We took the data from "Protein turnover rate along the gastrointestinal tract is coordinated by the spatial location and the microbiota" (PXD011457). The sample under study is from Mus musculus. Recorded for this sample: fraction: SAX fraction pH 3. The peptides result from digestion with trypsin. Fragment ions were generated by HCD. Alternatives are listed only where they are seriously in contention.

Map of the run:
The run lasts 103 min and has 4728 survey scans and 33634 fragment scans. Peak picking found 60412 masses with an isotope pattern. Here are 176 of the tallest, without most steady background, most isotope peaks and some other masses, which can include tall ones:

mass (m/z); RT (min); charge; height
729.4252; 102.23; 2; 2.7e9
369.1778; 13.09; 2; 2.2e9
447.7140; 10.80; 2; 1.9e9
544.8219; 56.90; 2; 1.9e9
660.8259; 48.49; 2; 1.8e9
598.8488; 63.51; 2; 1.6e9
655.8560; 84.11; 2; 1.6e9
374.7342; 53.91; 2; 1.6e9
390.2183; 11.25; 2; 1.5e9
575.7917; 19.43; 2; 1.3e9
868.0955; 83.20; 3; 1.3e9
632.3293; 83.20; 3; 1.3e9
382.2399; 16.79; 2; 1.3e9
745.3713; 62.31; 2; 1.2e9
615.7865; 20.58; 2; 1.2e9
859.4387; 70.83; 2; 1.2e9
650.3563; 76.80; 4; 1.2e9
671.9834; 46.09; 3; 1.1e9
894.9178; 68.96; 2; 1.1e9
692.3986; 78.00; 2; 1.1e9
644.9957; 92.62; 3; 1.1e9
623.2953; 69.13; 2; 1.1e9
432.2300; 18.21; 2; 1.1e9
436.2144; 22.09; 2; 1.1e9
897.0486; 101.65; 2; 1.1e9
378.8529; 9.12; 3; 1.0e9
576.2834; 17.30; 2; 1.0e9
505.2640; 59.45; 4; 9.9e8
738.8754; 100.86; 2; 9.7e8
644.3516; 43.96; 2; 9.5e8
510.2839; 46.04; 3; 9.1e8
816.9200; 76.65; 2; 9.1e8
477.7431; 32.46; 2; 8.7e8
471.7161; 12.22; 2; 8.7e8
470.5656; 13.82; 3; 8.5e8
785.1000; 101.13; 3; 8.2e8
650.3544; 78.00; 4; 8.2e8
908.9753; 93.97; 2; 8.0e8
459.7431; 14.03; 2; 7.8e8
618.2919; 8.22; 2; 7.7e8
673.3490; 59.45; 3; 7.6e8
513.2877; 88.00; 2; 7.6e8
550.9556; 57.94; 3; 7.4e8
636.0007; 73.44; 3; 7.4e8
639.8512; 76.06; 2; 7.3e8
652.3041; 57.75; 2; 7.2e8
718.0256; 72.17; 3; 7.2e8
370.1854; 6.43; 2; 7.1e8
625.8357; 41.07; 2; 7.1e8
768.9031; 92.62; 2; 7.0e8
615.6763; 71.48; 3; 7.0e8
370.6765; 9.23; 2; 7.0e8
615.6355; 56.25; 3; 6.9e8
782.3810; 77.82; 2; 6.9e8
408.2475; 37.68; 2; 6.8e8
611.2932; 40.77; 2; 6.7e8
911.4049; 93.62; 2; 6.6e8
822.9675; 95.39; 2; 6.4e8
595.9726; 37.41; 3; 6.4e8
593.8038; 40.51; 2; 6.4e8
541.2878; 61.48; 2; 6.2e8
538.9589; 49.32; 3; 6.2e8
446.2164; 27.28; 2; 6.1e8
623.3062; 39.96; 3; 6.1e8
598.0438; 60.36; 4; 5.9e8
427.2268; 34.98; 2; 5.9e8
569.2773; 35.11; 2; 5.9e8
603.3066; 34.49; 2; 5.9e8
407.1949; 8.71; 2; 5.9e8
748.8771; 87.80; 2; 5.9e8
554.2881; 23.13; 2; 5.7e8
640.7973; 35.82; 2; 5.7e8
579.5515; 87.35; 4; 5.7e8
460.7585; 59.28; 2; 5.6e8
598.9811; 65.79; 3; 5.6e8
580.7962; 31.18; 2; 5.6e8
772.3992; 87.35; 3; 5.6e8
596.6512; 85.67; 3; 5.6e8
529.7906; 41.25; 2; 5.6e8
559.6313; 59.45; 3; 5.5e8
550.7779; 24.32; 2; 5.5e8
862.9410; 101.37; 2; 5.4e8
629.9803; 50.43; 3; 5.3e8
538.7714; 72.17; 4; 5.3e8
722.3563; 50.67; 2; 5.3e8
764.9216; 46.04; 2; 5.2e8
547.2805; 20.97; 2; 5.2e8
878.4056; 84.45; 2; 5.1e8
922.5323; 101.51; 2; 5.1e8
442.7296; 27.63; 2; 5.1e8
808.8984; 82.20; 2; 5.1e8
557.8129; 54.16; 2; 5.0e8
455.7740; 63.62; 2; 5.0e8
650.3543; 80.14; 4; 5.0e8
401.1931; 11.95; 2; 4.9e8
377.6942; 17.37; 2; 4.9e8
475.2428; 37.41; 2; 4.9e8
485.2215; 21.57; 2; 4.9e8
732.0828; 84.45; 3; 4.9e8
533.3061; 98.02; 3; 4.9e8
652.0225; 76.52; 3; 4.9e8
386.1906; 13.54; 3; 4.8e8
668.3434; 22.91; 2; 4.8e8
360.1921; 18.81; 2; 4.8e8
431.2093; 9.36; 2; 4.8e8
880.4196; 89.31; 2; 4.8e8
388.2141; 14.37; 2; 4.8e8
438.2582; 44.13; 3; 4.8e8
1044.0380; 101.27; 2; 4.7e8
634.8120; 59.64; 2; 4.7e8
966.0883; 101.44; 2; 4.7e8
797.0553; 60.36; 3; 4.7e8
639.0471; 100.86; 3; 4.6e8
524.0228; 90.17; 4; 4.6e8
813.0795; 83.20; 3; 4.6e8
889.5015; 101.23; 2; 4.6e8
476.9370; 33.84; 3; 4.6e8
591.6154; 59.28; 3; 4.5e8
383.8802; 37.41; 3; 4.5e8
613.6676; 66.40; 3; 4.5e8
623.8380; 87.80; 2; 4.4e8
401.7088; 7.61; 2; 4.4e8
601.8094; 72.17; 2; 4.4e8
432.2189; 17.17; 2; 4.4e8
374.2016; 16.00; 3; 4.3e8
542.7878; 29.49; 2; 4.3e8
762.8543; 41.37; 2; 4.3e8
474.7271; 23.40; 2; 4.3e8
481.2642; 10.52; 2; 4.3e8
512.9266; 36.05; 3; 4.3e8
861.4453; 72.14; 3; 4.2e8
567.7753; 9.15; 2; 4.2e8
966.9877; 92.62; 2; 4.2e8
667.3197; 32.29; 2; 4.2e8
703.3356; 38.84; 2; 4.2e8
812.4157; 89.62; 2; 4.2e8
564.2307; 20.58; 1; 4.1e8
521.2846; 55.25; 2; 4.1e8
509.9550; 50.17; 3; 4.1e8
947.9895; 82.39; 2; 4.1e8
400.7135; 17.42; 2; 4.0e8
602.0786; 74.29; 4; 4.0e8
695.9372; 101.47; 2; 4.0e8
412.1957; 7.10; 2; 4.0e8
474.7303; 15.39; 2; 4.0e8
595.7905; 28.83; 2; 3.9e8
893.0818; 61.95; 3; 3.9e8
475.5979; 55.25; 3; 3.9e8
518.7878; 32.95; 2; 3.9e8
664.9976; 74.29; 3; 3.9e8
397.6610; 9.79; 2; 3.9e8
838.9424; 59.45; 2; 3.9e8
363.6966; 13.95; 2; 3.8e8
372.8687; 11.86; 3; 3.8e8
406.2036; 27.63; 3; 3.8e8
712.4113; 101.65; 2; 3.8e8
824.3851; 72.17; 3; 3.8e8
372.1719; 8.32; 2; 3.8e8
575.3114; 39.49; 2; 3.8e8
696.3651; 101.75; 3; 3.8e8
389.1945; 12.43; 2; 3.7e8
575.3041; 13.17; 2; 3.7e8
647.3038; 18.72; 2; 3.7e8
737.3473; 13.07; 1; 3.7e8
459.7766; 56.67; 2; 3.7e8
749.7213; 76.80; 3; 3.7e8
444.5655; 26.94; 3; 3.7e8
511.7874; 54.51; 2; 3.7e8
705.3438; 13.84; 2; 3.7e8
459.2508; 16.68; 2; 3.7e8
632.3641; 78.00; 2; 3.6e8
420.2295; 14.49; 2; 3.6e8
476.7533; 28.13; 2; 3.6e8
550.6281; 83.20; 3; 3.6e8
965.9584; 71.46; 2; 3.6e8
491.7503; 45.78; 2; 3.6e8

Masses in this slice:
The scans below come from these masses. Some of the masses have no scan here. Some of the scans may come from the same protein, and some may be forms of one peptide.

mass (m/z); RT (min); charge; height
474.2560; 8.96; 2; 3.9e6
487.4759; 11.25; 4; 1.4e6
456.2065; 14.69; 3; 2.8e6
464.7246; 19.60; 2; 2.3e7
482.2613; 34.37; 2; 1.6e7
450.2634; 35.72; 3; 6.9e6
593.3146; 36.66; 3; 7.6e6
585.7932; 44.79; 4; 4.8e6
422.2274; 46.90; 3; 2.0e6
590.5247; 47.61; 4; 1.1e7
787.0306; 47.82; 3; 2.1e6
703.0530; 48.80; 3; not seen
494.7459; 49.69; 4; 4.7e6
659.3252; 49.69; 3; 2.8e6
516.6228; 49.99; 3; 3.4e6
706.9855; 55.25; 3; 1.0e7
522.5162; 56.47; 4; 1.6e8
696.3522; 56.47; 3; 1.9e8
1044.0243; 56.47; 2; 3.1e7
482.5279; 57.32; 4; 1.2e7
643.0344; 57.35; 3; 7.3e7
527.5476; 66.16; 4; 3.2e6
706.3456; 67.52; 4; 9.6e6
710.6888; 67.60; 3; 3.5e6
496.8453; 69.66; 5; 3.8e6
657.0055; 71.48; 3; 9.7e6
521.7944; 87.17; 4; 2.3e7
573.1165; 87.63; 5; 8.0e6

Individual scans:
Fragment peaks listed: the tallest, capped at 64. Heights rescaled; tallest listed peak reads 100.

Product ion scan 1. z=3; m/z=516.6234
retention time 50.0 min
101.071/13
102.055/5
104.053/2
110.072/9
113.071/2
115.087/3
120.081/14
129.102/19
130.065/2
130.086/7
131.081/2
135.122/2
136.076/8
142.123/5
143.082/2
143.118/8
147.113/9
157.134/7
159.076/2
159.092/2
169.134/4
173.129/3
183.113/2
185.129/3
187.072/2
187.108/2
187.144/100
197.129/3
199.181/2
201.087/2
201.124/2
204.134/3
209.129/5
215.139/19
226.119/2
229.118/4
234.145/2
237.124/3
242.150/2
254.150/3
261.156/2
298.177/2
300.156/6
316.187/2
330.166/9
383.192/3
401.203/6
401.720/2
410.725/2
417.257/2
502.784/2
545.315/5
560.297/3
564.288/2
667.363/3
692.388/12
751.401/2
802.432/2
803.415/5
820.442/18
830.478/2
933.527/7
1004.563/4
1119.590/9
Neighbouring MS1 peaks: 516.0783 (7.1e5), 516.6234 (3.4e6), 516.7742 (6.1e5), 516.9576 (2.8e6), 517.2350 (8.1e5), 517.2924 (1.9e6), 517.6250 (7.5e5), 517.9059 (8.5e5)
Candidates, best first:
1) TLTIDAIQFQRGGK	99%
From: Carnitine O-palmitoyltransferase 2, mitochondrial (Cpt2, P52825)
Labelled peaks: 101.071 Q immonium, 120.081 F immonium, 129.102 y(1)-H2O, 130.086 y(1)-NH3, 131.081 y(3)(2+), 147.113 y(1), 157.134 int. AI-CO, 159.076 int. DA-CO, 185.129 int. AI, 187.072 int. DA, 187.108 y(2)-NH3, 187.144 a(2), 197.129 b(2)-H2O, 201.124 int. ID-CO, 204.134 y(2), 215.139 b(2), 229.118 int. ID, 242.150 int. IQ, 261.156 y(3), 298.177 b(3)-H2O, 300.156 int. IDA, 316.187 b(3), 330.166 int. TID, 401.203 int. TIDA, 410.725 y(7)(2+), 417.257 y(4), 502.784 y(9)(2+), 545.315 y(5), 560.297 y(10)(2+), 667.363 y(12)(2+), 692.388 y(6), 803.415 y(7)-NH3, 820.442 y(7), 933.527 y(8), 1004.563 y(9), 1119.590 y(10)

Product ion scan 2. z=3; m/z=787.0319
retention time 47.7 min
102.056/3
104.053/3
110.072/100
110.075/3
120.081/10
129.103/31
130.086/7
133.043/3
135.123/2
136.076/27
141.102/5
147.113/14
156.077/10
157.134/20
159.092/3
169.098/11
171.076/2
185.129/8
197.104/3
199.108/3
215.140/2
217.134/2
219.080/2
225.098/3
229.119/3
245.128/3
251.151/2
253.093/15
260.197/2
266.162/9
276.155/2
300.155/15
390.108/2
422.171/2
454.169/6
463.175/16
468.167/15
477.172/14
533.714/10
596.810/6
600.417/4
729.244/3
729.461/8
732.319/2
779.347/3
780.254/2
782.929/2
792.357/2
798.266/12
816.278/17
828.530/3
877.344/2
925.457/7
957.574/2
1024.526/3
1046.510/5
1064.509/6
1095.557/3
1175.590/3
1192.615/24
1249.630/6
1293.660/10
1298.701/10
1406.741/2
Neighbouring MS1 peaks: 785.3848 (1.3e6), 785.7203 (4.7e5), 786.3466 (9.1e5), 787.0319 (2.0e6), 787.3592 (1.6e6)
Candidates, best first:
1) HN[Deamidated]NC[Carbamidomethyl]MASHLTPAVYARLC[Carbamidomethyl]DK	95%
From: Creatine kinase U-type, mitochondrial (Ckmt1, P30275)
Labelled peaks: 104.053 M immonium, 110.072 H immonium, 129.103 y(1)-H2O, 130.086 y(1)-NH3, 133.043 C(cam) immonium, 136.076 Y immonium, 141.102 int. PA-CO, 147.113 y(1), 169.098 int. PA, 199.108 int. TP, 215.140 int. LT, 225.098 a(2), 251.151 int. HL, 253.093 b(2), 390.108 int. N[Deamidated]NC[Carbamidomethyl], 422.171 y(3), 468.167 b(8)-H2O(2+), 477.172 b(8)(2+), 533.714 b(9)(2+), 596.810 y(10)(2+), 729.244 b(6), 798.266 b(7)-H2O, 816.278 b(7), 925.457 y(7), 1024.526 y(8), 1095.557 y(9), 1175.590 y(10)-NH3, 1192.615 y(10), 1293.660 y(11), 1406.741 y(12)

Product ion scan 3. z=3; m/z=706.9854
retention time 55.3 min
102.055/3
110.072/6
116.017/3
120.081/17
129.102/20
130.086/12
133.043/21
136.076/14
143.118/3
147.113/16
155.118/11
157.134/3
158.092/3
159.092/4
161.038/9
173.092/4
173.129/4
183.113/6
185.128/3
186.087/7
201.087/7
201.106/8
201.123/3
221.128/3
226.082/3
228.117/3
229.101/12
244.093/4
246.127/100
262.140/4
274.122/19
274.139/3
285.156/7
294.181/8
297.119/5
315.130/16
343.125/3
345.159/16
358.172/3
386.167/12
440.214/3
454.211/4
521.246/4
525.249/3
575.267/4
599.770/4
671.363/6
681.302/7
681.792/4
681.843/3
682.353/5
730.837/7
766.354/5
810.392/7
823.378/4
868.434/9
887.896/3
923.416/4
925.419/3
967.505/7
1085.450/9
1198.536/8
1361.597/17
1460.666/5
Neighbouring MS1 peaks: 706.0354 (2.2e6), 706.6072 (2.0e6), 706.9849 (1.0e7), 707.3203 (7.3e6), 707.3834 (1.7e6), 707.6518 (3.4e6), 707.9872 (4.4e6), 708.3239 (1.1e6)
Candidates, best first:
1) C[Carbamidomethyl]LAENAVYLC[Carbamidomethyl]DREAC[Carbamidomethyl]FK	99%
From: Ubiquitin carboxyl-terminal hydrolase 9X (Usp9x, P70398)
Labelled peaks: 102.055 E immonium, 120.081 F immonium, 129.102 y(1)-H2O, 130.086 y(1)-NH3, 133.043 a(1), 136.076 Y immonium, 147.113 y(1), 157.134 int. LA-CO, 158.092 int. NA-CO, 173.092 int. AE-CO, 185.128 int. LA, 186.087 int. NA, 201.087 int. AE, 226.082 int. EN-H2O, 244.093 int. EN, 246.127 a(2), 274.122 b(2), 285.156 int. NAV, 294.181 y(2), 297.119 int. AEN-H2O, 315.130 int. AEN, 345.159 b(3), 386.167 int. AENA, 454.211 y(3), 525.249 y(4), 599.770 y(9)(2+), 681.302 y(10)(2+), 730.837 y(11)(2+), 766.354 y(12)(2+), 810.392 y(6), 823.378 y(13)(2+), 887.896 y(14)(2+), 923.416 y(15)(2+), 925.419 y(7), 1085.450 y(8), 1198.536 y(9), 1361.597 y(10), 1460.666 y(11)

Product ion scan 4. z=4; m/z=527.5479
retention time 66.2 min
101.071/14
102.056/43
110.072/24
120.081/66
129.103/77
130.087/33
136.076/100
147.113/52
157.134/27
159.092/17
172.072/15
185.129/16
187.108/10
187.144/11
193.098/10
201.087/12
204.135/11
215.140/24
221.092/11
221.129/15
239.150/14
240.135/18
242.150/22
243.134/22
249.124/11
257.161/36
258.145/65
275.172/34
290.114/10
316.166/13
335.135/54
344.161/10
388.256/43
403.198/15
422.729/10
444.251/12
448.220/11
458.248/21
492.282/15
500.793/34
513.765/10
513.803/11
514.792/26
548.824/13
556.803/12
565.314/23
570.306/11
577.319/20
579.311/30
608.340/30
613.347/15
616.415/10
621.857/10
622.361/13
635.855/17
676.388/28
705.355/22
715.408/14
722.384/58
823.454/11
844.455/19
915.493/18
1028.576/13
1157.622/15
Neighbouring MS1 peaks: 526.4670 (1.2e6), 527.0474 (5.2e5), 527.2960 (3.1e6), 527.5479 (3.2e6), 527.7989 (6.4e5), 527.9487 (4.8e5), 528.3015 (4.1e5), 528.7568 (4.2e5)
Candidates, best first:
1) ITRSKEEALELINGYIQK as its M+2 isotope	99%
From: Peptidyl-prolyl cis-trans isomerase NIMA-interacting 1 (Pin1, Q9QUR7)
Labelled peaks: 101.071 Q immonium, 102.056 E immonium, 129.103 y(1)-H2O, 130.087 y(1)-NH3, 136.076 Y immonium, 147.113 y(1), 157.134 int. AL-CO, 172.072 int. NG, 185.129 int. AL, 187.144 a(2), 193.098 int. GY-CO, 201.087 int. EA, 215.140 b(2), 221.092 int. GY, 221.129 b(4)-NH3(2+), 242.150 int. IQ, 243.134 int. LE, 257.161 y(2)-H2O, 258.145 y(2)-NH3, 275.172 y(2), 335.135 int. NGY, 388.256 y(3), 422.729 b(7)(2+), 448.220 int. INGY, 458.248 b(8)(2+), 514.792 b(9)(2+), 570.306 b(10)-H2O(2+), 579.311 b(10)(2+), 608.340 y(5), 622.361 y(11)-H2O(2+), 635.855 b(11)(2+), 705.355 y(6)-NH3, 715.408 b(6), 722.384 y(6), 844.455 b(7), 915.493 b(8), 1028.576 b(9), 1157.622 b(10)

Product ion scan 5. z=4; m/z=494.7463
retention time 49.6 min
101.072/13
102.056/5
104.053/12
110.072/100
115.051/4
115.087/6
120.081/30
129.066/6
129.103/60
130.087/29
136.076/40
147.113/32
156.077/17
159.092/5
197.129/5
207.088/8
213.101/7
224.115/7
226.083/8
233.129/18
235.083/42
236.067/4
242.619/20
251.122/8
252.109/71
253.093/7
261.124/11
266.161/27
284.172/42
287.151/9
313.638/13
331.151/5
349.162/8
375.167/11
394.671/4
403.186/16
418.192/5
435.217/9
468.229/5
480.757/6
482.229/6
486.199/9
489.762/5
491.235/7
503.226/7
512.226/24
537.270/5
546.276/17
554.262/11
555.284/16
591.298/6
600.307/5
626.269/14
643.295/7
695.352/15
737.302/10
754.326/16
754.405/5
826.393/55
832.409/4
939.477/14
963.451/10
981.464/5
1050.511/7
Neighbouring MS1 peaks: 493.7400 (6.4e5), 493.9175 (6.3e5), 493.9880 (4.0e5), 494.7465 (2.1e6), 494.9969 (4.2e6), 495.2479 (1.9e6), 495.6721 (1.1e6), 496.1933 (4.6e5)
Candidates, best first:
1) NHPYNQIMFRYLDHK	99%
From: Antiviral innate immune response receptor RIG-I (Rigi, Q6Q899)
Labelled peaks: 101.072 Q immonium, 104.053 M immonium, 110.072 H immonium, 120.081 F immonium, 129.103 y(1)-H2O, 130.087 y(1)-NH3, 136.076 Y immonium, 147.113 y(1), 224.115 a(2), 233.129 int. PY-CO, 235.083 b(2)-NH3, 252.109 b(2), 253.093 int. DH, 261.124 int. PY, 266.161 y(2)-H2O, 284.172 y(2), 313.638 b(5)(2+), 331.151 b(3)-H2O, 349.162 b(3), 375.167 int. PYN, 435.217 int. MFR, 480.757 y(7)-H2O(2+), 489.762 y(7)(2+), 503.226 int. PYNQ, 512.226 b(4), 546.276 y(8)-H2O(2+), 555.284 y(8)(2+), 626.269 b(5), 737.302 b(6)-NH3, 754.326 b(6)

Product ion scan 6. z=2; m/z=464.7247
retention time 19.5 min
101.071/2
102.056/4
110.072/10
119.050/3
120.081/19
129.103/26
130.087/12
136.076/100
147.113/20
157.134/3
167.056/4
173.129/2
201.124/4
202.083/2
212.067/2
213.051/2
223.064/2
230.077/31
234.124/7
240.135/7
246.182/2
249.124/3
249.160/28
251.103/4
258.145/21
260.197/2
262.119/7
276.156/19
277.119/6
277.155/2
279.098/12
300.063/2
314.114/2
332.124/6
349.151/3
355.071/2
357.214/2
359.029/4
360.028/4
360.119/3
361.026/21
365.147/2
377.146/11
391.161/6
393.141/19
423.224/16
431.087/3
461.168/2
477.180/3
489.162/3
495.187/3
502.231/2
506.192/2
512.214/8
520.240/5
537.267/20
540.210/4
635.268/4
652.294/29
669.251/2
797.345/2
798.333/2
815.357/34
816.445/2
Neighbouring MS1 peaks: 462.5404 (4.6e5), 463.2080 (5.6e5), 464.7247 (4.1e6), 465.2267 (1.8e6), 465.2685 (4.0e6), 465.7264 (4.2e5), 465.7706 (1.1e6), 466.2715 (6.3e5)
Candidates, best first:
1) IYDNFEK	99%
From: Antiviral innate immune response receptor RIG-I (Rigi, Q6Q899)
Labelled peaks: 102.056 E immonium, 120.081 F immonium, 129.103 y(1)-H2O, 130.087 y(1)-NH3, 136.076 Y immonium, 147.113 y(1), 202.083 int. DN-CO, 230.077 int. DN, 234.124 int. NF-CO, 249.124 int. FE-CO, 249.160 a(2), 251.103 int. YD-CO, 258.145 y(2)-H2O, 262.119 int. NF, 276.156 y(2), 277.119 int. FE, 277.155 b(2), 279.098 int. YD, 377.146 int. DNF, 391.161 int. NFE, 393.141 int. YDN, 423.224 y(3), 506.192 int. DNFE, 520.240 y(4)-NH3, 537.267 y(4), 540.210 int. YDNF, 635.268 y(5)-NH3, 652.294 y(5), 797.345 y(6)-H2O, 798.333 y(6)-NH3, 815.357 y(6)

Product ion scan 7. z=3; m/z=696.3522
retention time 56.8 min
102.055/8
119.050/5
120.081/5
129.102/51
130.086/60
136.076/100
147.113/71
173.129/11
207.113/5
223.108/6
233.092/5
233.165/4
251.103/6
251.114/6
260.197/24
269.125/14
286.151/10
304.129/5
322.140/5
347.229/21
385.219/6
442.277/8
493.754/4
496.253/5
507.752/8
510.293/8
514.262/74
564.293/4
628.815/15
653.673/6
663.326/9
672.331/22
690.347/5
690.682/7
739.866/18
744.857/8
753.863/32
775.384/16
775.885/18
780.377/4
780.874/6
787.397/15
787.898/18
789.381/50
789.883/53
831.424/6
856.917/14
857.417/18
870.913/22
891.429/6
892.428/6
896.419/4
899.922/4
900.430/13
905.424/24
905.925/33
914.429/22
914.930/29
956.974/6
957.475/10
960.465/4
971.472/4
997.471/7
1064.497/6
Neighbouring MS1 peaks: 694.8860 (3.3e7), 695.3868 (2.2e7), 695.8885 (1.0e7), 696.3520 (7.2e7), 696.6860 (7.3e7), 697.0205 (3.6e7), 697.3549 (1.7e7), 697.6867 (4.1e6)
Candidates, best first:
1) ERIDTRNELESYAYSLK	99%
From: Endoplasmic reticulum chaperone BiP (Hspa5, P20029)
Labelled peaks: 102.055 a(1), 129.102 y(1)-H2O, 130.086 y(1)-NH3, 136.076 Y immonium, 147.113 y(1), 223.108 int. SY-CO, 233.092 int. SY-H2O, 251.103 int. SY, 260.197 y(2), 269.125 b(2)-NH3, 286.151 b(2), 304.129 int. SYA-H2O, 322.140 int. SYA, 347.229 y(3), 385.219 int. RID, 496.253 b(4)-H2O, 507.752 b(8)(2+), 510.293 y(4), 514.262 b(4), 564.293 b(9)(2+), 628.815 b(10)(2+), 663.326 b(11)-H2O(2+), 672.331 b(11)(2+), 690.347 precursor-H2O(3+), 690.682 precursor-NH3(3+), 744.857 b(12)-H2O(2+), 753.863 b(12)(2+), 780.377 b(13)-H2O(2+), 780.874 b(13)-NH3(2+), 787.397 y(13)(2+), 787.898 y(13)(2+) M+1, 789.381 b(13)(2+), 789.883 b(13)(2+) M+1, 831.424 y(7), 870.913 b(14)(2+), 905.424 b(15)-H2O(2+), 905.925 b(15)-NH3(2+), 914.429 b(15)(2+), 914.930 b(15)(2+) M+1, 960.465 y(8), 997.471 b(8)-NH3

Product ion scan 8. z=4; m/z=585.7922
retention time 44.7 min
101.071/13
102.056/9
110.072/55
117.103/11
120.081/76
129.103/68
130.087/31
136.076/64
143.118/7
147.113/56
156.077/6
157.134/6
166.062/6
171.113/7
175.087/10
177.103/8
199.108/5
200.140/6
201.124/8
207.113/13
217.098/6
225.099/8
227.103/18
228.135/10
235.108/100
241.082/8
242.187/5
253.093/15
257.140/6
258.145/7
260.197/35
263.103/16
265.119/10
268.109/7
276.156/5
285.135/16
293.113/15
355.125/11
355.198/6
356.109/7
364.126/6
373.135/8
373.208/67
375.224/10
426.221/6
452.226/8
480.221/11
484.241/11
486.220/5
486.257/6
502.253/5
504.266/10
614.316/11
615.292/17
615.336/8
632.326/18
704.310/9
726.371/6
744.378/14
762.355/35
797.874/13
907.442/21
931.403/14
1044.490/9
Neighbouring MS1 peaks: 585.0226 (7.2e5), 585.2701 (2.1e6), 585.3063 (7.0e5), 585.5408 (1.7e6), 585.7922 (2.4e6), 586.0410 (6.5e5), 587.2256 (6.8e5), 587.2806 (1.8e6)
Candidates, best first:
1) VQDHLNSLRAC[Carbamidomethyl]GGDAIQEDLK as its M+1 isotope	99%
From: F-actin-uncapping protein LRRC16A (Carmil1, Q6EDY6)
Labelled peaks: 101.071 Q immonium, 102.056 E immonium, 110.072 H immonium, 129.103 y(1)-H2O, 130.087 y(1)-NH3, 147.113 y(1), 200.140 a(2), 228.135 b(2), 242.187 y(2)-H2O, 260.197 y(2), 355.125 int. QED-H2O, 355.198 b(9)(3+), 373.135 int. QED, 373.208 y(6)(2+), 375.224 y(3), 452.226 a(4), 480.221 b(4), 486.220 int. IQED, 486.257 y(4)-H2O, 504.266 y(4), 614.316 y(5)-H2O, 632.326 y(5), 762.355 b(14)(2+), 797.874 b(15)(2+)

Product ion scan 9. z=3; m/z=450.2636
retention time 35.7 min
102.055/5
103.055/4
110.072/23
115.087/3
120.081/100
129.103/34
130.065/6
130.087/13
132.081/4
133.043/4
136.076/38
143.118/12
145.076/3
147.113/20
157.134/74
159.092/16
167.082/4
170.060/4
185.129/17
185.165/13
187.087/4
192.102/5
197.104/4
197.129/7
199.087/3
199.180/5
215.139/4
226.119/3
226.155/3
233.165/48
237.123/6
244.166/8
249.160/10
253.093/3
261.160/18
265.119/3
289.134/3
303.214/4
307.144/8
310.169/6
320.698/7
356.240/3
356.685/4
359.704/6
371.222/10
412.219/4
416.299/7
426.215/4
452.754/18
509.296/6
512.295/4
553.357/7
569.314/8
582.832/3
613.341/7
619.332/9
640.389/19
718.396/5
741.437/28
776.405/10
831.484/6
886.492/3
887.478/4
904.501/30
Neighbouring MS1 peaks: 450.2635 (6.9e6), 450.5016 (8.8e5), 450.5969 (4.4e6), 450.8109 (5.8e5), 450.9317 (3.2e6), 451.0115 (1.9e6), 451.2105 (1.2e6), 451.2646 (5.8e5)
Candidates, best first:
1) ALFLYTSHLRK	99%
From: Antiviral innate immune response receptor RIG-I (Rigi, Q6Q899)
Labelled peaks: 110.072 H immonium, 120.081 F immonium, 129.103 y(1)-H2O, 130.087 y(1)-NH3, 136.076 Y immonium, 147.113 y(1), 157.134 a(2), 185.129 b(2), 233.165 int. LF-CO, 237.123 int. YT-CO, 261.160 int. LF, 265.119 int. YT, 303.214 y(2), 320.698 y(5)(2+), 371.222 y(6)(2+), 416.299 y(3), 452.754 y(7)(2+), 509.296 y(8)(2+), 553.357 y(4), 582.832 y(9)(2+), 640.389 y(5), 741.437 y(6), 886.492 y(7)-H2O, 887.478 y(7)-NH3, 904.501 y(7)

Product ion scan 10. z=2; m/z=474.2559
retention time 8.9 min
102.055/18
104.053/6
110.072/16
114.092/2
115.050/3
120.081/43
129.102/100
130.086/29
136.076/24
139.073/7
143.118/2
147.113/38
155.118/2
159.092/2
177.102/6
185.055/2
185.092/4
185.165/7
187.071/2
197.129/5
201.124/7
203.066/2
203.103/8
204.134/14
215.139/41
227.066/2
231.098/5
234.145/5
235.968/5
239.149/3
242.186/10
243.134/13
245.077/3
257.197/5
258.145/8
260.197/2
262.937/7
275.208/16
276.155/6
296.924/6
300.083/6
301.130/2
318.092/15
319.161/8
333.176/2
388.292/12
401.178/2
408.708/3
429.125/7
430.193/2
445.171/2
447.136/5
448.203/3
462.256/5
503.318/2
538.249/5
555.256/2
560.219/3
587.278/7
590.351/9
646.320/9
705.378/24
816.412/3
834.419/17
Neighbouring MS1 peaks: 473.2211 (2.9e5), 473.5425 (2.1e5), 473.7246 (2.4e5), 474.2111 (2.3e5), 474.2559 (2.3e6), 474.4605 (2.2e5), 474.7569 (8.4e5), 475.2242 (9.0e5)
Candidates, best first:
1) LEDSDLKK	99%
From: Endoplasmic reticulum chaperone BiP (Hspa5, P20029)
Labelled peaks: 102.055 E immonium, 129.102 y(1)-H2O, 130.086 y(1)-NH3, 147.113 y(1), 215.139 a(2), 243.134 b(2), 257.197 y(2)-H2O, 275.208 y(2), 300.083 int. DSD-H2O, 318.092 int. DSD, 388.292 y(3), 408.708 y(7)-H2O(2+), 447.136 int. EDSD, 503.318 y(4), 560.219 b(5), 590.351 y(5), 705.378 y(6), 816.412 y(7)-H2O, 834.419 y(7)

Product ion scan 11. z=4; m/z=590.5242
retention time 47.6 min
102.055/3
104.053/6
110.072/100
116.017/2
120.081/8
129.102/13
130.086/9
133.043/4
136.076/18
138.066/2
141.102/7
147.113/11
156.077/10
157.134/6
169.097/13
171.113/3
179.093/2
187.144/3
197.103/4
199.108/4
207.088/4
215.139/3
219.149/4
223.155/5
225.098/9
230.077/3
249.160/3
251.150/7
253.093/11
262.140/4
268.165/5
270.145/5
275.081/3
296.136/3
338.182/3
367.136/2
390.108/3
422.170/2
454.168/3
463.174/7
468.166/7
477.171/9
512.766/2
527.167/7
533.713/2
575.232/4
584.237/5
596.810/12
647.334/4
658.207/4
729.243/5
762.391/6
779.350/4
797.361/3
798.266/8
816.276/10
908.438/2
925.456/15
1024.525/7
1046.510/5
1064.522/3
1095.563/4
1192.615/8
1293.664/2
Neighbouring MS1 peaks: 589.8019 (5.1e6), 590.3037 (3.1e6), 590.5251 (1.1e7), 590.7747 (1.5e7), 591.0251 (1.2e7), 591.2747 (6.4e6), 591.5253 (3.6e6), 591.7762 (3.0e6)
Same neutral mass as scan 2, in a different charge state and at about the same time. The peaks in common include scan 2's y(1), y(3), y(7), y(8), y(9), y(10), y(10)(2+) and y(11).
Candidates, best first:
1) HN[Deamidated]NC[Carbamidomethyl]MASHLTPAVYARLC[Carbamidomethyl]DK	95%
From: Creatine kinase U-type, mitochondrial (Ckmt1, P30275)
Labelled peaks: 104.053 M immonium, 110.072 H immonium, 129.102 y(1)-H2O, 130.086 y(1)-NH3, 133.043 C(cam) immonium, 136.076 Y immonium, 141.102 int. PA-CO, 147.113 y(1), 169.097 int. PA, 171.113 int. AV, 187.144 int. LT-CO, 199.108 int. TP, 215.139 int. LT, 223.155 int. HL-CO, 225.098 a(2), 230.077 int. N[Deamidated]N, 251.150 int. HL, 253.093 b(2), 262.140 y(2), 268.165 int. PAV, 270.145 int. TPA, 275.081 int. NC[Carbamidomethyl], 296.136 int. ASH, 338.182 int. SHL, 367.136 b(3), 390.108 int. N[Deamidated]NC[Carbamidomethyl], 422.170 y(3), 468.166 b(8)-H2O(2+), 477.171 b(8)(2+), 512.766 y(8)(2+), 527.167 b(4), 533.713 b(9)(2+), 575.232 b(10)-H2O(2+), 584.237 b(10)(2+), 596.810 y(10)(2+), 647.334 y(11)(2+), 658.207 b(5), 729.243 b(6), 762.391 y(6), 798.266 b(7)-H2O, 816.276 b(7), 908.438 y(7)-NH3, 925.456 y(7), 1024.525 y(8), 1095.563 y(9), 1192.615 y(10), 1293.664 y(11)

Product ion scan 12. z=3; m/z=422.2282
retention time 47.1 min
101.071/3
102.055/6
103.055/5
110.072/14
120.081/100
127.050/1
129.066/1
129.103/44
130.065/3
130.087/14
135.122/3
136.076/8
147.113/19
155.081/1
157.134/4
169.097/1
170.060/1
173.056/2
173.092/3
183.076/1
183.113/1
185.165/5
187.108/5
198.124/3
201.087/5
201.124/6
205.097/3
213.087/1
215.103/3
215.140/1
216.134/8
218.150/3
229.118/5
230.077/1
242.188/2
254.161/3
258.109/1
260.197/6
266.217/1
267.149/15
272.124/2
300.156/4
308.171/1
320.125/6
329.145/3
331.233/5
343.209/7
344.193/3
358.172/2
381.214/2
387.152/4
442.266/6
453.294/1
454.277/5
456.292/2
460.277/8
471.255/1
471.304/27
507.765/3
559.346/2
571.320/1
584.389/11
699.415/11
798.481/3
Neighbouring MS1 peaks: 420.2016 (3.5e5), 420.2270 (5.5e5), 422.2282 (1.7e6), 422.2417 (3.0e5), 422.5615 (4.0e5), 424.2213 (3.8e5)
Candidates, best first:
1) FFGDVDIPRAK	99%
From: DEP domain-containing protein 7 (Depdc7, Q91WS7)
Labelled peaks: 120.081 F immonium, 129.103 y(1)-H2O, 130.087 y(1)-NH3, 147.113 y(1), 173.056 int. GD, 187.108 int. DV-CO, 201.124 y(2)-NH3, 205.097 int. FG, 215.103 int. DV, 218.150 y(2), 229.118 int. DI, 254.161 int. PR, 267.149 a(2), 272.124 int. GDV, 320.125 int. FGD, 387.152 int. GDVD, 453.294 y(4)-H2O, 454.277 y(4)-NH3, 471.304 y(4), 584.389 y(5), 699.415 y(6), 798.481 y(7)
Apparently also in the isolation window: SKQEALKNDLVEALK, charge 4, m/z 422.24; its peaks: 216.134 b(2), 260.197 y(2), 331.233 y(3), 344.193 b(3), 460.277 y(4), 559.346 y(5)

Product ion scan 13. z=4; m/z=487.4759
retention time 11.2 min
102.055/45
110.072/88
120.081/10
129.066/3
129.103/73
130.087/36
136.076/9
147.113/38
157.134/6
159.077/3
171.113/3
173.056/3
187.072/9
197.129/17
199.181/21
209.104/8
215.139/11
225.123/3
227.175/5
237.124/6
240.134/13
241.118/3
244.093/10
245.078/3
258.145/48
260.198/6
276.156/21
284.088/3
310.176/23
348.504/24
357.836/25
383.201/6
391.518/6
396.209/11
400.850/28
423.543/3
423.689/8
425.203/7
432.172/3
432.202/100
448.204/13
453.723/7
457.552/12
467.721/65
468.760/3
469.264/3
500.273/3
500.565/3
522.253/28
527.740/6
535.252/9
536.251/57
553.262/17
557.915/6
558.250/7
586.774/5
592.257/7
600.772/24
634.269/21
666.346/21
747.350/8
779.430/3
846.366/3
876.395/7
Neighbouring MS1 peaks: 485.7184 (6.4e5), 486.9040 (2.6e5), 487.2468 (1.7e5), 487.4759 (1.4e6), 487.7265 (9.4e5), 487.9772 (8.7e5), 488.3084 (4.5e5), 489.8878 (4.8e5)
Candidates, best first:
1) RSSSRSSDAHELGEGDEK	99%
From: F-actin-uncapping protein LRRC16A (Carmil1, Q6EDY6)
Labelled peaks: 102.055 E immonium, 110.072 H immonium, 129.103 y(1)-H2O, 130.087 y(1)-NH3, 147.113 y(1), 159.077 int. DA-CO, 171.113 int. LG, 173.056 int. GD, 187.072 int. DA, 209.104 int. AH, 244.093 int. GEG, 245.078 int. DE, 258.145 y(2)-H2O, 276.156 y(2), 357.836 b(10)(3+), 400.850 b(11)(3+), 423.689 b(8)-NH3(2+), 432.202 b(8)(2+), 448.204 y(4), 457.552 b(13)(3+), 467.721 b(9)(2+), 500.565 b(14)(3+), 527.740 b(10)-NH3(2+), 536.251 b(10)(2+), 557.915 b(16)(3+), 558.250 b(16)(3+) M+1, 592.257 b(11)-NH3(2+), 600.772 b(11)(2+), 634.269 y(6), 747.350 y(7), 846.366 b(8)-NH3, 876.395 y(8)

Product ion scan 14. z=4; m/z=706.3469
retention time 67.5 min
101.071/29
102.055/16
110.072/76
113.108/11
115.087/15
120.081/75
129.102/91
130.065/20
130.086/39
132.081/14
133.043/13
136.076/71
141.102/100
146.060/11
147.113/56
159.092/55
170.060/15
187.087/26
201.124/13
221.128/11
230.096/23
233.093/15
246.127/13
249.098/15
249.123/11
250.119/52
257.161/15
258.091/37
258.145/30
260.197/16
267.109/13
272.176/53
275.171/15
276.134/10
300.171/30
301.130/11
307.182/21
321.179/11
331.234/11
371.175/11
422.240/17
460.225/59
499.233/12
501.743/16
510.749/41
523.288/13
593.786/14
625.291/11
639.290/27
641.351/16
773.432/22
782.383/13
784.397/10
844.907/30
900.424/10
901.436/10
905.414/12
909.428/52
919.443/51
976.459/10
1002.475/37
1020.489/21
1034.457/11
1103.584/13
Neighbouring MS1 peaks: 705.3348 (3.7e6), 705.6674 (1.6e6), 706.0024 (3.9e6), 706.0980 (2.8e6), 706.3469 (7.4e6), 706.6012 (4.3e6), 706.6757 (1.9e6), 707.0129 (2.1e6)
Candidates, best first:
1) HYRAIYDTPC[Carbamidomethyl]IQAESDKWQQALK as its M+1 isotope	70%
2) HYRAIYDTPC[Carbamidomethyl]IQ[Deamidated]AESDKWQQALK	20%
The extra dalton could be deamidation or an isotope peak.
From: 26S proteasome non-ATPase regulatory subunit 12 (Psmd12, Q9D8W5)
Labelled peaks for the leading candidate: 101.071 Q immonium, 102.055 E immonium, 110.072 H immonium, 129.102 y(1)-H2O, 130.086 y(1)-NH3, 133.043 C(cam) immonium, 136.076 Y immonium, 147.113 y(1), 159.092 W immonium, 260.197 y(2), 301.130 b(2), 321.179 b(5)(2+), 331.234 y(3), 371.175 int. PC[Carbamidomethyl]I, 460.225 b(7)(2+), 499.233 int. PC[Carbamidomethyl]IQ, 501.743 b(8)-H2O(2+), 510.749 b(8)(2+), 639.290 b(10)(2+), 641.351 b(5), 773.432 y(6), 919.443 b(7), 1002.475 b(8)-H2O, 1020.489 b(8), 1103.584 y(9)

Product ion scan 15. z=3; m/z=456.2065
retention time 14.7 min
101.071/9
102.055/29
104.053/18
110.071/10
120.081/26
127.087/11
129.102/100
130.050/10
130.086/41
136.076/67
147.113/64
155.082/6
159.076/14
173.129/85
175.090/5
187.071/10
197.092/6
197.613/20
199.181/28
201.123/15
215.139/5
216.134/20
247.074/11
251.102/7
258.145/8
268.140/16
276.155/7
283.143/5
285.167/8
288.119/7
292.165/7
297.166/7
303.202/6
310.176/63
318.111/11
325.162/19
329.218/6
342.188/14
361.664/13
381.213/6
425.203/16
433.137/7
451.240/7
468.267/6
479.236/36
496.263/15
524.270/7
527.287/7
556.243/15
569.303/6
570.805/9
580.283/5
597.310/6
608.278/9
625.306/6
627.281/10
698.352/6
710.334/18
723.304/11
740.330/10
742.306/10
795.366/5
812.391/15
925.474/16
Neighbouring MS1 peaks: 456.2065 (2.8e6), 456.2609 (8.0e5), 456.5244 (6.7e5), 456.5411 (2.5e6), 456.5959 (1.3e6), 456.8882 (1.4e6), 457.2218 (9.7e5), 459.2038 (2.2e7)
Candidates, best first:
1) QRGPGEDAMDYK	99%
From: RAC-beta serine/threonine-protein kinase (Akt2, Q60823)
Labelled peaks: 101.071 a(1), 102.055 E immonium, 104.053 M immonium, 127.087 int. GP-CO, 129.102 y(1)-H2O, 130.086 y(1)-NH3, 136.076 Y immonium, 147.113 y(1), 155.082 int. GP, 159.076 int. GE-CO, 187.071 int. GE, 247.074 int. MD, 268.140 b(2)-NH3, 285.167 b(2), 292.165 y(2)-H2O, 310.176 y(2), 318.111 int. DAM, 325.162 b(3)-NH3, 342.188 b(3), 361.664 b(7)-H2O(2+), 425.203 y(3), 433.137 int. DAMD, 468.267 a(5), 479.236 b(5)-NH3, 496.263 b(5), 556.243 y(4), 597.310 a(6), 608.278 b(6)-NH3, 625.306 b(6), 627.281 y(5), 723.304 b(7)-NH3, 740.330 b(7), 742.306 y(6)
Apparently also in the isolation window: IISKIENHEGVK, charge 3, m/z 456.26; its peaks: 303.202 y(3), 569.303 y(5), 812.391 y(7), 925.474 y(8)

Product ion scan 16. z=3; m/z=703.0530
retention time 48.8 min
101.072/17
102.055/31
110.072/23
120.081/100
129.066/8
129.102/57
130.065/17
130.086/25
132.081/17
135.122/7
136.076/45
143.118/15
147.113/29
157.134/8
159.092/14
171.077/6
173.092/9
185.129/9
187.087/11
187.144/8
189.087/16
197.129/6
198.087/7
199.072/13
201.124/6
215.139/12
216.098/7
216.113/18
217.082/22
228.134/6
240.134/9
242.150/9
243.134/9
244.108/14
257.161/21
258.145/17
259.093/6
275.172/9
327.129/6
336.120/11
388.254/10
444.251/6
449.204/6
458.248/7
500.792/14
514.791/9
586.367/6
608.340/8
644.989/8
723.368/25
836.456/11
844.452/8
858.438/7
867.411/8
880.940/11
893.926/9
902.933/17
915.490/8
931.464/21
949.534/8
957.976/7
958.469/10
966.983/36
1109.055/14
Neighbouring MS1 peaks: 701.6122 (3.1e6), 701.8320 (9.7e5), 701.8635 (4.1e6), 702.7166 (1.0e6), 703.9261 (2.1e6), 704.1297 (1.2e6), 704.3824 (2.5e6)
Candidates, best first:
1) ITRSKEEALELIN[Deamidated]GYIQK as its M+1 isotope	90%
From: Peptidyl-prolyl cis-trans isomerase NIMA-interacting 1 (Pin1, Q9QUR7)
Labelled peaks: 101.072 Q immonium, 102.055 E immonium, 129.102 y(1)-H2O, 130.086 y(1)-NH3, 136.076 Y immonium, 147.113 y(1), 187.144 a(2), 197.129 b(2)-H2O, 215.139 b(2), 257.161 y(2)-H2O, 258.145 y(2)-NH3, 275.172 y(2), 336.120 int. N[Deamidated]GY, 388.254 y(3), 449.204 int. IN[Deamidated]GY, 458.248 b(8)(2+), 514.791 b(9)(2+), 586.367 b(5), 608.340 y(5), 723.368 y(6), 836.456 y(7), 844.452 b(7), 915.490 b(8), 949.534 y(8)

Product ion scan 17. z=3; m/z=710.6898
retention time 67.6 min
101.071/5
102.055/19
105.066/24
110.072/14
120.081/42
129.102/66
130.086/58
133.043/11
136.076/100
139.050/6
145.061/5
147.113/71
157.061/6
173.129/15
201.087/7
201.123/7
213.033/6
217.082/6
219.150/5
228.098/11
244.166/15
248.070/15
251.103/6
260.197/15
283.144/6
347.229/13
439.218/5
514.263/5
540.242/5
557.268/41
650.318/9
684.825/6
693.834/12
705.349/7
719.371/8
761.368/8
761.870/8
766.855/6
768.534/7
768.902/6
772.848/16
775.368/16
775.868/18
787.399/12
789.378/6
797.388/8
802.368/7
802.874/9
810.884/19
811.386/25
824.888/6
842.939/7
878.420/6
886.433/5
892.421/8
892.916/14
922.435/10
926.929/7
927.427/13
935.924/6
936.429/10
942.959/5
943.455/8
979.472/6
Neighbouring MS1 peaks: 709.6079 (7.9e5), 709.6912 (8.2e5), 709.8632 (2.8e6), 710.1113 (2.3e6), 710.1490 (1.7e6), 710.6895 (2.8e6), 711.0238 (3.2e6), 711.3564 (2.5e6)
Relative to scan 7, the neutral mass is about 43.01 Da heavier. Shared peaks include that scan's y(1), y(2), y(3) and y(13)(2+). Moved by the same mass, divided by the ion's charge: that scan's b(4) to 557.268, b(10)(2+) to 650.318, b(11)(2+) to 693.834, b(12)(2+) to 775.368, b(13)(2+) to 810.884.
Candidates, best first:
1) [Carbamyl]-ERIDTRNELESYAYSLK	80%
From: Endoplasmic reticulum chaperone BiP (Hspa5, P20029), if the peptide is right
Labelled peaks: 102.055 E immonium, 129.102 y(1)-H2O, 130.086 y(1)-NH3, 136.076 Y immonium, 145.061 a(1), 147.113 y(1), 173.129 int. SL-CO, 201.123 int. SL, 217.082 int. DT, 251.103 int. SY, 260.197 y(2), 347.229 y(3), 540.242 b(4)-NH3, 557.268 b(4), 650.318 b(10)(2+), 684.825 b(11)-H2O(2+), 693.834 b(11)(2+), 766.855 b(12)-NH3(2+), 775.368 b(12)(2+), 775.868 b(12)(2+) M+1, 787.399 y(13)(2+), 797.388 b(6)-NH3, 802.368 b(13)-NH3(2+), 802.874 b(13)-NH3(2+) M+1, 810.884 b(13)(2+), 811.386 b(13)(2+) M+1, 892.421 b(14)(2+), 892.916 b(14)(2+) M+1, 926.929 b(15)-H2O(2+), 927.427 b(15)-NH3(2+), 935.924 b(15)(2+), 936.429 b(15)(2+) M+1

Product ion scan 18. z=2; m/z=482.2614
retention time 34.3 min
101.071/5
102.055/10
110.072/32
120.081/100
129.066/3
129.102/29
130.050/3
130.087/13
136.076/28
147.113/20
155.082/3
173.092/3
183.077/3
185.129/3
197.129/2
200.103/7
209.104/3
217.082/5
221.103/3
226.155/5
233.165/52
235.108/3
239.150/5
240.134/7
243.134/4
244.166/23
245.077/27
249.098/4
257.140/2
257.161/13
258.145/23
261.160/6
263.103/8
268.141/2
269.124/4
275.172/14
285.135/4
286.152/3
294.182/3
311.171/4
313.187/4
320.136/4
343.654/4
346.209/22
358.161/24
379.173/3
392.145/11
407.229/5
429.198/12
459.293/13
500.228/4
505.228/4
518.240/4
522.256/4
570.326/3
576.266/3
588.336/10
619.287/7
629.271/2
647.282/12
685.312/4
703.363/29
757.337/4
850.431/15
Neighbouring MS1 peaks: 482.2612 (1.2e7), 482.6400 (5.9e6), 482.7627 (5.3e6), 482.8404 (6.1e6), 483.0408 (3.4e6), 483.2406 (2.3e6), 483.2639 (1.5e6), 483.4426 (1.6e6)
Candidates, best first:
1) LFDELAQK	99%
From: AFG1-like ATPase (Afg1l, Q3V384)
Labelled peaks: 101.071 Q immonium, 102.055 E immonium, 120.081 F immonium, 129.102 y(1)-H2O, 130.087 y(1)-NH3, 147.113 y(1), 185.129 int. LA, 200.103 int. AQ, 217.082 int. DE-CO, 233.165 a(2), 235.108 int. FD-CO, 243.134 int. EL, 245.077 int. DE, 257.161 y(2)-H2O, 258.145 y(2)-NH3, 261.160 b(2), 263.103 int. FD, 275.172 y(2), 313.187 int. LAQ, 346.209 y(3), 358.161 int. DEL, 392.145 int. FDE, 429.198 int. DELA, 459.293 y(4), 505.228 b(4), 570.326 y(5)-H2O, 588.336 y(5), 703.363 y(6), 850.431 y(7)

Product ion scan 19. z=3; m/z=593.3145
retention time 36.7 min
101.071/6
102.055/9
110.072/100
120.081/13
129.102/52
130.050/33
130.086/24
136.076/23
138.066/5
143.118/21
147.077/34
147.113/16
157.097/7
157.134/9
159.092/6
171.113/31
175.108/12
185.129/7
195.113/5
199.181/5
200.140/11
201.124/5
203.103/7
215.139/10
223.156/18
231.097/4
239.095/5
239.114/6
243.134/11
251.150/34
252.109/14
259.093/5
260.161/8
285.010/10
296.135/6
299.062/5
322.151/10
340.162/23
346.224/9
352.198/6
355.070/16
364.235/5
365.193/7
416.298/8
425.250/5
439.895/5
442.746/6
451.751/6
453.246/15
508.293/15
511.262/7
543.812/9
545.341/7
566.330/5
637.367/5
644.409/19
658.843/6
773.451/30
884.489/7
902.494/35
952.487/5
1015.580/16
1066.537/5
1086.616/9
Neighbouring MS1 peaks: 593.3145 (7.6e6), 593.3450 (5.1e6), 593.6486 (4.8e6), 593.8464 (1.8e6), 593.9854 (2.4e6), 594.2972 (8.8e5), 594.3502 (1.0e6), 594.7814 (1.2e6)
Candidates, best first:
1) TTHLIAKEEMIHNLQ	99%
From: 26S proteasome non-ATPase regulatory subunit 12 (Psmd12, Q9D8W5)
Labelled peaks: 101.071 Q immonium, 102.055 E immonium, 110.072 H immonium, 130.050 y(1)-NH3, 147.077 y(1), 175.108 a(2), 203.103 b(2), 243.134 y(2)-NH3, 260.161 y(2), 322.151 b(3)-H2O, 340.162 b(3), 352.198 int. THL, 364.235 int. HLI, 365.193 int. IHN, 425.250 a(4), 453.246 b(4), 511.262 y(4), 566.330 b(5), 637.367 b(6)

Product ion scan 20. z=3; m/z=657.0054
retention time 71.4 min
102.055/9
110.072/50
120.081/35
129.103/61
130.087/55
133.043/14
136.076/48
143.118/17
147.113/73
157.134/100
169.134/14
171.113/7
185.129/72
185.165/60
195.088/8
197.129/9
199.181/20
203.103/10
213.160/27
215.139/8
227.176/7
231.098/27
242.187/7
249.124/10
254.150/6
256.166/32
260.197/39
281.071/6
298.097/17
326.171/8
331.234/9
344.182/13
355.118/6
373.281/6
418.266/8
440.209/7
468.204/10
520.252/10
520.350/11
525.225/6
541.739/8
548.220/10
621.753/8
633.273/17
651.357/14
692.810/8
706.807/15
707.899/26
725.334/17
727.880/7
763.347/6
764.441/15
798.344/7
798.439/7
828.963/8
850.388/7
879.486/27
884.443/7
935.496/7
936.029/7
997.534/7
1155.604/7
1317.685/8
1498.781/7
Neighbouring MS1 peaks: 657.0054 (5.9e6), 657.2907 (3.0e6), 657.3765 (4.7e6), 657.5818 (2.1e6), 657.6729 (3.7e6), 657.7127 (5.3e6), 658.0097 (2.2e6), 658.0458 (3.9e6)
Candidates, best first:
1) ALAVC[Carbamidomethyl]HGPLDHYDFLIK	99%
From: AFG1-like ATPase (Afg1l, Q3V384)
Labelled peaks: 110.072 H immonium, 120.081 F immonium, 129.103 y(1)-H2O, 130.087 y(1)-NH3, 133.043 C(cam) immonium, 136.076 Y immonium, 143.118 int. AV-CO, 147.113 y(1), 157.134 a(2), 171.113 int. AV, 185.129 b(2), 195.088 int. HG, 199.181 int. LI-CO, 227.176 int. LI, 242.187 y(2)-H2O, 256.166 b(3), 260.197 y(2), 298.097 int. C[Carbamidomethyl]H, 326.171 int. PLD, 355.118 int. C[Carbamidomethyl]HG, 373.281 y(3), 468.204 int. AVC[Carbamidomethyl]H, 520.350 y(4), 725.334 b(13)(2+), 727.880 y(12)(2+), 798.439 y(6), 935.496 y(7), 1317.685 y(11)

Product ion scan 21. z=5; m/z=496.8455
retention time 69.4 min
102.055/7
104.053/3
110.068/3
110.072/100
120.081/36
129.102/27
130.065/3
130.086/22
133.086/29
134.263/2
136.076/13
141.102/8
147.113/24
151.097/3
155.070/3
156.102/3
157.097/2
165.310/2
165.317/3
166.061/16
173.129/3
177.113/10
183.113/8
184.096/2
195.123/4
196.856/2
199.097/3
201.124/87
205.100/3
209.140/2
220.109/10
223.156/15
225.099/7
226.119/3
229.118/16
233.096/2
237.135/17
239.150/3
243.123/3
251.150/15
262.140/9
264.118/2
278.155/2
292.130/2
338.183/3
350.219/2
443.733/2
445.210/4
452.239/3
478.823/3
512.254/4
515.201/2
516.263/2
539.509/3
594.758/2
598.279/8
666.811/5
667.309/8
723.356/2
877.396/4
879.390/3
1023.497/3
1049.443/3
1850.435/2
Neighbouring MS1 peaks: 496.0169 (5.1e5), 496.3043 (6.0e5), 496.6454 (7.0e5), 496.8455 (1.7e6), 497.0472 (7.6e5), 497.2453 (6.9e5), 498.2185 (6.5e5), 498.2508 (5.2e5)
Candidates, best first:
1) DLVHLSHTMLHGDGTNRWFDK as its M+1 isotope	90%
From: Carnitine O-palmitoyltransferase 2, mitochondrial (Cpt2, P52825)
Labelled peaks: 104.053 M immonium, 110.072 H immonium, 120.081 F immonium, 129.102 y(1)-H2O, 130.086 y(1)-NH3, 147.113 y(1), 201.124 a(2), 205.100 int. TM-CO, 209.140 int. VH-CO, 223.156 int. HL-CO, 225.099 int. SH, 229.118 b(2), 233.096 int. TM, 237.135 int. VH, 251.150 int. HL, 262.140 y(2), 338.183 int. HLS, 350.219 int. LVH, 452.239 b(8)(2+), 512.254 y(8)(2+), 598.279 y(10)(2+), 666.811 y(11)(2+), 667.309 y(11)(2+) M+1, 723.356 y(12)(2+), 1023.497 y(8)

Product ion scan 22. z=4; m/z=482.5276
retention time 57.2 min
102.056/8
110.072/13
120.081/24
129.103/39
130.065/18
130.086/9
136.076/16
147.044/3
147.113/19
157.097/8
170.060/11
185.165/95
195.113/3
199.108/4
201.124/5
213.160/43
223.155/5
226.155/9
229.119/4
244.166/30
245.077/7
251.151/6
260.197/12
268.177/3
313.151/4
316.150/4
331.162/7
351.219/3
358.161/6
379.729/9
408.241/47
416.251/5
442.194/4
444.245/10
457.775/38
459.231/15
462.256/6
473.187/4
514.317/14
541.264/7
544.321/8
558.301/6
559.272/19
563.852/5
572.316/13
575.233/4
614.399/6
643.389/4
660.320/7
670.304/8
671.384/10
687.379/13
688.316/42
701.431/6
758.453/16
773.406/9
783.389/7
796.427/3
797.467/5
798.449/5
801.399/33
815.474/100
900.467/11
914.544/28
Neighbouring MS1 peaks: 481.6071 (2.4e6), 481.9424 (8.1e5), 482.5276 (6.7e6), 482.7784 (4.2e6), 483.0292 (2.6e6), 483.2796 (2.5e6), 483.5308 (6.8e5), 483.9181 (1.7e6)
Candidates, best first:
1) KSDIDEIVLVGGSTRIPK	99%
From: Endoplasmic reticulum chaperone BiP (Hspa5, P20029)
Labelled peaks: 102.056 E immonium, 129.103 y(1)-H2O, 130.086 y(1)-NH3, 147.113 y(1), 157.097 int. VG, 185.165 int. IV-CO, 199.108 b(2)-NH3, 201.124 int. DI-CO, 213.160 int. IV, 226.155 y(2)-H2O, 229.119 int. DI, 244.166 y(2), 245.077 int. DE, 313.151 b(3)-H2O, 316.150 int. SDI, 331.162 b(3), 351.219 y(6)(2+), 358.161 int. IDE, 379.729 y(7)(2+), 408.241 y(8)(2+), 416.251 a(4), 444.245 b(4), 457.775 y(9)(2+), 473.187 int. DIDE, 514.317 y(10)(2+), 541.264 b(5)-H2O, 559.272 b(5), 563.852 y(11)(2+), 614.399 y(5), 660.320 a(6), 670.304 b(6)-H2O, 688.316 b(6), 701.431 y(6), 758.453 y(7), 773.406 a(7), 783.389 b(7)-H2O, 797.467 y(8)-H2O, 798.449 y(8)-NH3, 801.399 b(7), 815.474 y(8), 900.467 b(8), 914.544 y(9)

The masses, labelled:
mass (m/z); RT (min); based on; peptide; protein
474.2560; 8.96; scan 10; LEDSDLKK; Hspa5
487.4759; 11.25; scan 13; RSSSRSSDAHELGEGDEK; Carmil1
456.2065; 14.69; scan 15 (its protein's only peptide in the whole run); QRGPGEDAMDYK; Akt2 (rests on one peptide)
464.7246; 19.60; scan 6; IYDNFEK; Rigi
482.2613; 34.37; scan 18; LFDELAQK; Afg1l
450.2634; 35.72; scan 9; ALFLYTSHLRK; Rigi
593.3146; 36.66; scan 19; TTHLIAKEEMIHNLQ; Psmd12
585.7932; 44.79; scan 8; VQDHLNSLRAC[Carbamidomethyl]GGDAIQEDLK as its M+1 isotope; Carmil1
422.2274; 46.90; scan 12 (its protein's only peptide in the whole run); FFGDVDIPRAK; Depdc7 (rests on one peptide)
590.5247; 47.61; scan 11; HN[Deamidated]NC[Carbamidomethyl]MASHLTPAVYARLC[Carbamidomethyl]DK; Ckmt1
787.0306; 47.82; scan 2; HN[Deamidated]NC[Carbamidomethyl]MASHLTPAVYARLC[Carbamidomethyl]DK; Ckmt1
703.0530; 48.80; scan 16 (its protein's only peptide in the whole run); ITRSKEEALELIN[Deamidated]GYIQK as its M+1 isotope; Pin1 (rests on one peptide)
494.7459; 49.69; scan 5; NHPYNQIMFRYLDHK; Rigi
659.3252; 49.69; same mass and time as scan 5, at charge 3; NHPYNQIMFRYLDHK; Rigi
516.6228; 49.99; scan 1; TLTIDAIQFQRGGK; Cpt2
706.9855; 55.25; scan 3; C[Carbamidomethyl]LAENAVYLC[Carbamidomethyl]DREAC[Carbamidomethyl]FK; Usp9x
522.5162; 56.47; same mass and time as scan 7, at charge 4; ERIDTRNELESYAYSLK; Hspa5
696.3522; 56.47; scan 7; ERIDTRNELESYAYSLK; Hspa5
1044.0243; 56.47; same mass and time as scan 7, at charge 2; ERIDTRNELESYAYSLK; Hspa5
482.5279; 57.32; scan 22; KSDIDEIVLVGGSTRIPK; Hspa5
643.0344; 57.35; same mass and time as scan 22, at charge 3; KSDIDEIVLVGGSTRIPK; Hspa5
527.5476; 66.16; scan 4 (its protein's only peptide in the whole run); ITRSKEEALELINGYIQK as its M+2 isotope; Pin1 (rests on one peptide)
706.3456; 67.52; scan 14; HYRAIYDTPC[Carbamidomethyl]IQAESDKWQQALK as its M+1 isotope (uncertain); Psmd12
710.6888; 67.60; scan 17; [Carbamyl]-ERIDTRNELESYAYSLK (uncertain); Hspa5, if the peptide is right
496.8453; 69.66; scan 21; DLVHLSHTMLHGDGTNRWFDK as its M+1 isotope; Cpt2
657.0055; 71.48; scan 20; ALAVC[Carbamidomethyl]HGPLDHYDFLIK; Afg1l
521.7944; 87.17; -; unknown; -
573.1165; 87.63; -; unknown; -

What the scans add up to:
- Scans 1 and 21: 2 peptides of Carnitine O-palmitoyltransferase 2, mitochondrial (Cpt2, P52825). These scans cover residues 334-354 and 440-453 of its 658 residues.
- Scans 5, 6 and 9: 3 peptides of Antiviral innate immune response receptor RIG-I (Rigi, Q6Q899). These scans cover residues 381-395, 538-548 and 853-859 of its 926 residues.
- Scans 7, 10 and 22: 3 peptides of Endoplasmic reticulum chaperone BiP (Hspa5, P20029). These scans cover residues 347-371 and 558-574 of its 655 residues. Scan 17 may belong here too.
- Scans 8 and 13: 2 peptides of F-actin-uncapping protein LRRC16A (Carmil1, Q6EDY6). These scans cover residues 702-722 and 1045-1062 of its 1374 residues.
- Scans 14 and 19: 2 peptides of 26S proteasome non-ATPase regulatory subunit 12 (Psmd12, Q9D8W5). These scans cover residues 246-268 and 442-456 of its 456 residues.
- Scans 18 and 20: 2 peptides of AFG1-like ATPase (Afg1l, Q3V384). These scans cover residues 68-84 and 310-317 of its 480 residues.